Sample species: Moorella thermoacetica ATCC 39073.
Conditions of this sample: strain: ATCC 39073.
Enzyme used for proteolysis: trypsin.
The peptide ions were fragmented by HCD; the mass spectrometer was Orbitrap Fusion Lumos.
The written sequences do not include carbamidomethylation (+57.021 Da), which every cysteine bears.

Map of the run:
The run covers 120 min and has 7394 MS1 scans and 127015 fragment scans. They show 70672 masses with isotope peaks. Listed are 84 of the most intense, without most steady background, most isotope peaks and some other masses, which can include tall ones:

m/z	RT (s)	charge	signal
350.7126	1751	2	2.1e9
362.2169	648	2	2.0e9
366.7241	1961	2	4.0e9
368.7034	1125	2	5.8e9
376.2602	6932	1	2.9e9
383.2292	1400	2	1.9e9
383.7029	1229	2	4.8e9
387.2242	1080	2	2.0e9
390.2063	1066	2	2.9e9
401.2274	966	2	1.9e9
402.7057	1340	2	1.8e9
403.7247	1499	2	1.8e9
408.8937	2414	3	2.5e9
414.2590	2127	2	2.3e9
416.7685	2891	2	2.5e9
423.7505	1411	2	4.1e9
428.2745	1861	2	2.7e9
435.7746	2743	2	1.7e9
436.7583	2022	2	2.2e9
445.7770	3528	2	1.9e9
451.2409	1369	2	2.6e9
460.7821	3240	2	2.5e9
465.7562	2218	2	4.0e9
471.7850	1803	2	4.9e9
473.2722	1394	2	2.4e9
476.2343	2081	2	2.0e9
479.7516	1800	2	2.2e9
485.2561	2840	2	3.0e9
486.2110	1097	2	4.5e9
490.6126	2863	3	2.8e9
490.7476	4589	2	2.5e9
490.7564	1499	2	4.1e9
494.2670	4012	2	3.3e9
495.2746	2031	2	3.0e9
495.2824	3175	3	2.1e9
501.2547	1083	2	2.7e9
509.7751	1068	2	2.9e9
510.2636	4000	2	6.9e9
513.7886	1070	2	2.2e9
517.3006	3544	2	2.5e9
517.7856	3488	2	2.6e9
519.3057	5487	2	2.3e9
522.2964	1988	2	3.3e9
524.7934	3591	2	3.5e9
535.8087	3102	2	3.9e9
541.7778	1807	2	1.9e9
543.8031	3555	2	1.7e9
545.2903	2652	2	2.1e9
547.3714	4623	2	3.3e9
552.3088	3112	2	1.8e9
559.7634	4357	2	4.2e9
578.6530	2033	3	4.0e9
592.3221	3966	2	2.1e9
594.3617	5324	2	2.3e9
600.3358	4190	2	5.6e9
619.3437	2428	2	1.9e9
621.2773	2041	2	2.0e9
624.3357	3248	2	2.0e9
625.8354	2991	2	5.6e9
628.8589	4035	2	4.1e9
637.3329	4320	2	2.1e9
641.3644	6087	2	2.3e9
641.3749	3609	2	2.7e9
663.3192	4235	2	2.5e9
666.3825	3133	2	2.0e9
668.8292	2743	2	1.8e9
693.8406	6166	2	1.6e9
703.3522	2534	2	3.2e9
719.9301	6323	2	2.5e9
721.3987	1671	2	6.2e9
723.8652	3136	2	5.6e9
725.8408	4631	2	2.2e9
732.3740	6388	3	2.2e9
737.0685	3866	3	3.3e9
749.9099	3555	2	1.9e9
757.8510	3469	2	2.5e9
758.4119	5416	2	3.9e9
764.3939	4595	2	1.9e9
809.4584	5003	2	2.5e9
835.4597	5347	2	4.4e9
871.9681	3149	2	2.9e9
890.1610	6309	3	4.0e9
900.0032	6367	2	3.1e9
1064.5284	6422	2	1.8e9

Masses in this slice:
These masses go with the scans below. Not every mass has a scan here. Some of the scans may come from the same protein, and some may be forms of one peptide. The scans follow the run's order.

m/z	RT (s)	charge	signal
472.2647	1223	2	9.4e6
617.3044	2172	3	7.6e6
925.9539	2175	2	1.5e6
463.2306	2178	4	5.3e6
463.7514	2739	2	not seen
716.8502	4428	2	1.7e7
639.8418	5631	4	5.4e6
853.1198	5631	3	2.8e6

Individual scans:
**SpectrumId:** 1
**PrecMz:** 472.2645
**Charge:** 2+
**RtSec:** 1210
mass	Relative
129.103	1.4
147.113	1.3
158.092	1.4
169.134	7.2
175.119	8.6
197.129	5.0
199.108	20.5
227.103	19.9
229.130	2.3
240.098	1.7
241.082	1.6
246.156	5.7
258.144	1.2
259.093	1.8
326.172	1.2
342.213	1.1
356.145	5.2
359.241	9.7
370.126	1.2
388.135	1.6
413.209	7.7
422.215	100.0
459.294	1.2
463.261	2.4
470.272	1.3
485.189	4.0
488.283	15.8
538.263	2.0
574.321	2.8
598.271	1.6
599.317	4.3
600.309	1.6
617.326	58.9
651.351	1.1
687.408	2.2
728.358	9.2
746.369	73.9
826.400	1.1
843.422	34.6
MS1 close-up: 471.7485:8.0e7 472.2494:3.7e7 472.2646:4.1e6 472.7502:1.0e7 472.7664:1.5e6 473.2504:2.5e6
Best hit: QQIDALQK
Chance of being right: 0.90
Protein: DUF881 domain-containing protein (Moth_2249, Q2RGA3)
Fragment annotation: 147.113 (y1 +K) | 459.294 (y4 +ALQ) | 574.321 (y5 +D) | 687.408 (y6 +I) | 129.103 (y1-H2O) | 258.144 (y2-NH3) | 240.098 (b2-NH3) | 538.263 (b5-H2O) | 651.351 (b6-H2O) | 229.130 (a2) | 342.213 (a3) | 463.261 (parent-H2O++)
Probably mixed in: VPEEEIAR [z=2] - 175.119 (y1) | 197.129 (b2) | 246.156 (y2) | 326.172 (b3) | 359.241 (y3) | 488.283 (y4) | 617.326 (y5) | 746.369 (y6) | 843.422 (y7)

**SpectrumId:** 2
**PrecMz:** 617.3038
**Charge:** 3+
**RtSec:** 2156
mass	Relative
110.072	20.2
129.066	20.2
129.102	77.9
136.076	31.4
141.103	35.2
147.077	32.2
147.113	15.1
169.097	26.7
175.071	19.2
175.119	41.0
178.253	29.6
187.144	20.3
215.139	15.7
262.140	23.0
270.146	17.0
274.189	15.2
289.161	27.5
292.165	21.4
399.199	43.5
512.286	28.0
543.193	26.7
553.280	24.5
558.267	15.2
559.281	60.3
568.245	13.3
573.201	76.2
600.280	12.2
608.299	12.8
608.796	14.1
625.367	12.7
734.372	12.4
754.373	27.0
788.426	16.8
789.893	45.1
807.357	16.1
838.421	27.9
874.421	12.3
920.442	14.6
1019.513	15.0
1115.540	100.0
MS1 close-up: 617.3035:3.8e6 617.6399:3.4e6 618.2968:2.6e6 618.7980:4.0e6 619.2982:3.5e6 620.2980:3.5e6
Best hit: SSPATYKPDDYIIHDK
Chance of being right: 0.99
Protein: DUF881 domain-containing protein (Moth_2249, Q2RGA3)
Fragment annotation: 147.113 (y1 +K) | 262.140 (y2 +D) | 399.199 (y3 +H) | 512.286 (y4 +I) | 625.367 (y5 +I) | 788.426 (y6 +Y) | 1115.540 (y9 +PDD) | 558.267 (y9++) | 754.373 (y12++ +TYK) | 789.893 (y13++ +A) | 838.421 (y14++ +P) | 559.281 (y14+++) | 175.071 (b2 +SS) | 129.102 (y1-H2O) | 147.077 (a2) | 141.103 (int(PA-CO)) | 169.097 (int(PA)) | 270.146 (int(PAT)) | 292.165 (int(YK)) | 110.072 (imm(H)) | 136.076 (imm(Y))

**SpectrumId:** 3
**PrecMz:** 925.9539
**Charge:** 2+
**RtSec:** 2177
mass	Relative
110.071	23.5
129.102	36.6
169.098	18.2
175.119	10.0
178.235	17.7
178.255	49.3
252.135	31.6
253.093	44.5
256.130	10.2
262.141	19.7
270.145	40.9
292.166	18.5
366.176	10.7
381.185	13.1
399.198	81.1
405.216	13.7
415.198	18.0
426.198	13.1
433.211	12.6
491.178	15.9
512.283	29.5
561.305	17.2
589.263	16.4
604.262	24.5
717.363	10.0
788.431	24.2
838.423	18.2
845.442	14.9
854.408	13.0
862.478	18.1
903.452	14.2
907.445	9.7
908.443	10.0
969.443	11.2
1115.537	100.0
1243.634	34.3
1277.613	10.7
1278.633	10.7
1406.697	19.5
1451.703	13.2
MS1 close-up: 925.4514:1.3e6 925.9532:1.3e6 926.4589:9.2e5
Best hit: SSPATYKPDDYIIHDK isolated at M+1
Chance of being right: 0.99
Protein: DUF881 domain-containing protein (Moth_2249, Q2RGA3)
Fragment annotation: 262.141 (y2 +DK) | 399.198 (y3 +H) | 512.283 (y4 +I) | 788.431 (y6 +YI) | 903.452 (y7 +D) | 1115.537 (y9 +PD) | 1243.634 (y10 +K) | 1406.697 (y11 +Y) | 838.423 (y14++ +PAT) | 1451.703 (b13) | 129.102 (y1-H2O) | 381.185 (y3-H2O) | 426.198 (b5-H2O) | 589.263 (b6-H2O) | 717.363 (b7-H2O) | 604.262 (b11-H2O++) | 169.098 (int(PA)) | 252.135 (int(PAT-H2O)) | 253.093 (int(HD)) | 256.130 (int(SPA)) | 270.145 (int(PAT)) | 292.166 (int(YK)) | 366.176 (int(IHD)) | 433.211 (int(PATY)) | 491.178 (int(PDDY)) | 561.305 (int(PATYK)) | 110.071 (imm(H))

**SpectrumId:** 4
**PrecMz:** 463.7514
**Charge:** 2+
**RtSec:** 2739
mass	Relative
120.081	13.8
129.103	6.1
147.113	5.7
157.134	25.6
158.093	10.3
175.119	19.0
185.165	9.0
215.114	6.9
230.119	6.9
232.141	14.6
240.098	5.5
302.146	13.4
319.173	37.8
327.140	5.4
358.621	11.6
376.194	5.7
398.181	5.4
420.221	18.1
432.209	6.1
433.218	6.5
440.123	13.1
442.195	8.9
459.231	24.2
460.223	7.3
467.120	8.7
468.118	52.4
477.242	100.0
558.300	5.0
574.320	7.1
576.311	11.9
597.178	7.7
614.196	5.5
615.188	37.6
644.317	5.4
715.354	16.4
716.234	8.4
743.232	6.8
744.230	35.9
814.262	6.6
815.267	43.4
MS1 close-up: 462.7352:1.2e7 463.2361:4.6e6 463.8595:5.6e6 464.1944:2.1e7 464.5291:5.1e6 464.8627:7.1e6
Best hit: [-17.0265]-QQIDALQK
Chance of being right: 0.90
Protein: DUF881 domain-containing protein (Moth_2249, Q2RGA3)
Fragment annotation: 147.113 (y1 +K) | 574.320 (y5) | 240.098 (b2 +[-17.0265]-QQ) | 129.103 (y1-H2O)

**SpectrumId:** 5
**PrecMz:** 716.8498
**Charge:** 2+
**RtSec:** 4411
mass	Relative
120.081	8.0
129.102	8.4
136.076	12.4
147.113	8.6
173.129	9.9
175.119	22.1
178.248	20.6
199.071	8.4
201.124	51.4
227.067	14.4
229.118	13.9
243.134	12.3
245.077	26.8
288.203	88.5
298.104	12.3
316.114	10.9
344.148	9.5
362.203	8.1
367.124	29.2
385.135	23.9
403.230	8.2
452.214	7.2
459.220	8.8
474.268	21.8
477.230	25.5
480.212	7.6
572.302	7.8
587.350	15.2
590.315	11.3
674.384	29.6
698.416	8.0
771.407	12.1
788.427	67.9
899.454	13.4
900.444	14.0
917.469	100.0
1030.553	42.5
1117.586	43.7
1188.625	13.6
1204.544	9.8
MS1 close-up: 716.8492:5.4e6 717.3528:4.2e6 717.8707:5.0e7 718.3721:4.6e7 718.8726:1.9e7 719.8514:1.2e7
Best hit: EDASLENSIADLR
Chance of being right: 0.99
Protein: DUF881 domain-containing protein (Moth_2249, Q2RGA3)
Fragment annotation: 175.119 (y1 +R) | 288.203 (y2 +L) | 403.230 (y3 +D) | 474.268 (y4 +A) | 587.350 (y5 +I) | 674.384 (y6 +S) | 788.427 (y7 +N) | 917.469 (y8 +E) | 1030.553 (y9 +L) | 1117.586 (y10 +S) | 1188.625 (y11 +A) | 245.077 (b2 +ED) | 316.114 (b3 +A) | 771.407 (y7-NH3) | 899.454 (y8-H2O) | 900.444 (y8-NH3) | 227.067 (b2-H2O) | 298.104 (b3-H2O) | 385.135 (b4-H2O) | 173.129 (int(SL-CO)) | 201.124 (int(SL)) | 229.118 (int(DL)) | 243.134 (int(LE))

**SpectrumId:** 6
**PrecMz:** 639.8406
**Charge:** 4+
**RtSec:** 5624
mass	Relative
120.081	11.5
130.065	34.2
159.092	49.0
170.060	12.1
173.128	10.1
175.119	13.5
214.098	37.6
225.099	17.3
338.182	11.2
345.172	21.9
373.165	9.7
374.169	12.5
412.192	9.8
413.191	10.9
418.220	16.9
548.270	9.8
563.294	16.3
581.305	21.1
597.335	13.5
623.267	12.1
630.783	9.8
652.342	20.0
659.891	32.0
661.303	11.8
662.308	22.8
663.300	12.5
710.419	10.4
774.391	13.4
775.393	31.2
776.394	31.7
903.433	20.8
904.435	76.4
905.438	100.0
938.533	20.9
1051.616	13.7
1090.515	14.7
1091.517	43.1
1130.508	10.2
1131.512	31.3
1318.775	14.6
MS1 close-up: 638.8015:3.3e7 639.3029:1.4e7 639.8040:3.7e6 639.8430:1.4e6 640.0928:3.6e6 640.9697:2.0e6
Best hit: SHLATAAQTNQDPGLIDIIHALEK
Chance of being right: 0.90
Protein: DUF881 domain-containing protein (Moth_2249, Q2RGA3)
Fragment annotation: 597.335 (y5) | 710.419 (y6 +I) | 938.533 (y8 +DI) | 1051.616 (y9 +I) | 1318.775 (y12 +PGL) | 659.891 (y12++) | 225.099 (b2 +SH) | 338.182 (b3 +L) | 581.305 (b6 +ATA) | 652.342 (b7 +A) | 563.294 (b6-H2O)
Probably mixed in: WWELNEGWR [z=2] - 175.119 (y1) | 373.165 (b2) | 418.220 (y3) | 661.303 (y5) | 774.391 (y6) | 903.433 (y7)

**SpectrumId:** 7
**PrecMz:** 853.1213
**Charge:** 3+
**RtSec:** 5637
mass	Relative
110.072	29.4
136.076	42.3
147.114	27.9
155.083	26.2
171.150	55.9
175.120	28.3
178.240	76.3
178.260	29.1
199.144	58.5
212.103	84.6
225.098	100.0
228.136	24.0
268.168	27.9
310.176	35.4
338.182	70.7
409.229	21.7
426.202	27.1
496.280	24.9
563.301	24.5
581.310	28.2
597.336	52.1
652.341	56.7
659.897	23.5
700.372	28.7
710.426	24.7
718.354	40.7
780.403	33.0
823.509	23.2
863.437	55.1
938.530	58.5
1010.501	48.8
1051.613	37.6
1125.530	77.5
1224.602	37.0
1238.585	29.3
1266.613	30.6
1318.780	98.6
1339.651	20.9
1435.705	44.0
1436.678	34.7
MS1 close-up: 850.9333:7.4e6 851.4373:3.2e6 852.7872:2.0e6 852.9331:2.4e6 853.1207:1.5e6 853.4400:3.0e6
Best hit: SHLATAAQTNQDPGLIDIIHALEK isolated at M+1
Chance of being right: 0.99
Protein: DUF881 domain-containing protein (Moth_2249, Q2RGA3)
Fragment annotation: 147.114 (y1 +K) | 597.336 (y5) | 710.426 (y6 +I) | 823.509 (y7 +I) | 938.530 (y8 +D) | 1051.613 (y9 +I) | 1318.780 (y12 +PGL) | 659.897 (y12++) | 225.098 (b2 +SH) | 338.182 (b3 +L) | 581.310 (b6 +ATA) | 652.341 (b7 +A) | 780.403 (b8 +Q) | 1238.585 (b12) | 563.301 (b6-H2O) | 863.437 (b9-H2O) | 155.083 (int(PG)) | 268.168 (int(PGL)) | 496.280 (int(PGLID)) | 110.072 (imm(H))

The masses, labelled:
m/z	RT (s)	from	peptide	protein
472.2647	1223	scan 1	QQIDALQK	DUF881 domain-containing protein (Q2RGA3)
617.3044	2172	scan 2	SSPATYKPDDYIIHDK	DUF881 domain-containing protein (Q2RGA3)
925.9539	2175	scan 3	SSPATYKPDDYIIHDK isolated at M+1	DUF881 domain-containing protein (Q2RGA3)
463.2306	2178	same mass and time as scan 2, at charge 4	SSPATYKPDDYIIHDK	DUF881 domain-containing protein (Q2RGA3)
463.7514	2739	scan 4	[-17.0265]-QQIDALQK	DUF881 domain-containing protein (Q2RGA3)
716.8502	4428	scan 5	EDASLENSIADLR	DUF881 domain-containing protein (Q2RGA3)
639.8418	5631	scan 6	SHLATAAQTNQDPGLIDIIHALEK	DUF881 domain-containing protein (Q2RGA3)
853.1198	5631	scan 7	SHLATAAQTNQDPGLIDIIHALEK isolated at M+1	DUF881 domain-containing protein (Q2RGA3)

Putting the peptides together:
- Scans 1, 2, 3, 4, 5, 6 and 7: 4 peptides of DUF881 domain-containing protein (Moth_2249, Q2RGA3). These scans cover residues 25-69 and 119-134 of its 244 residues.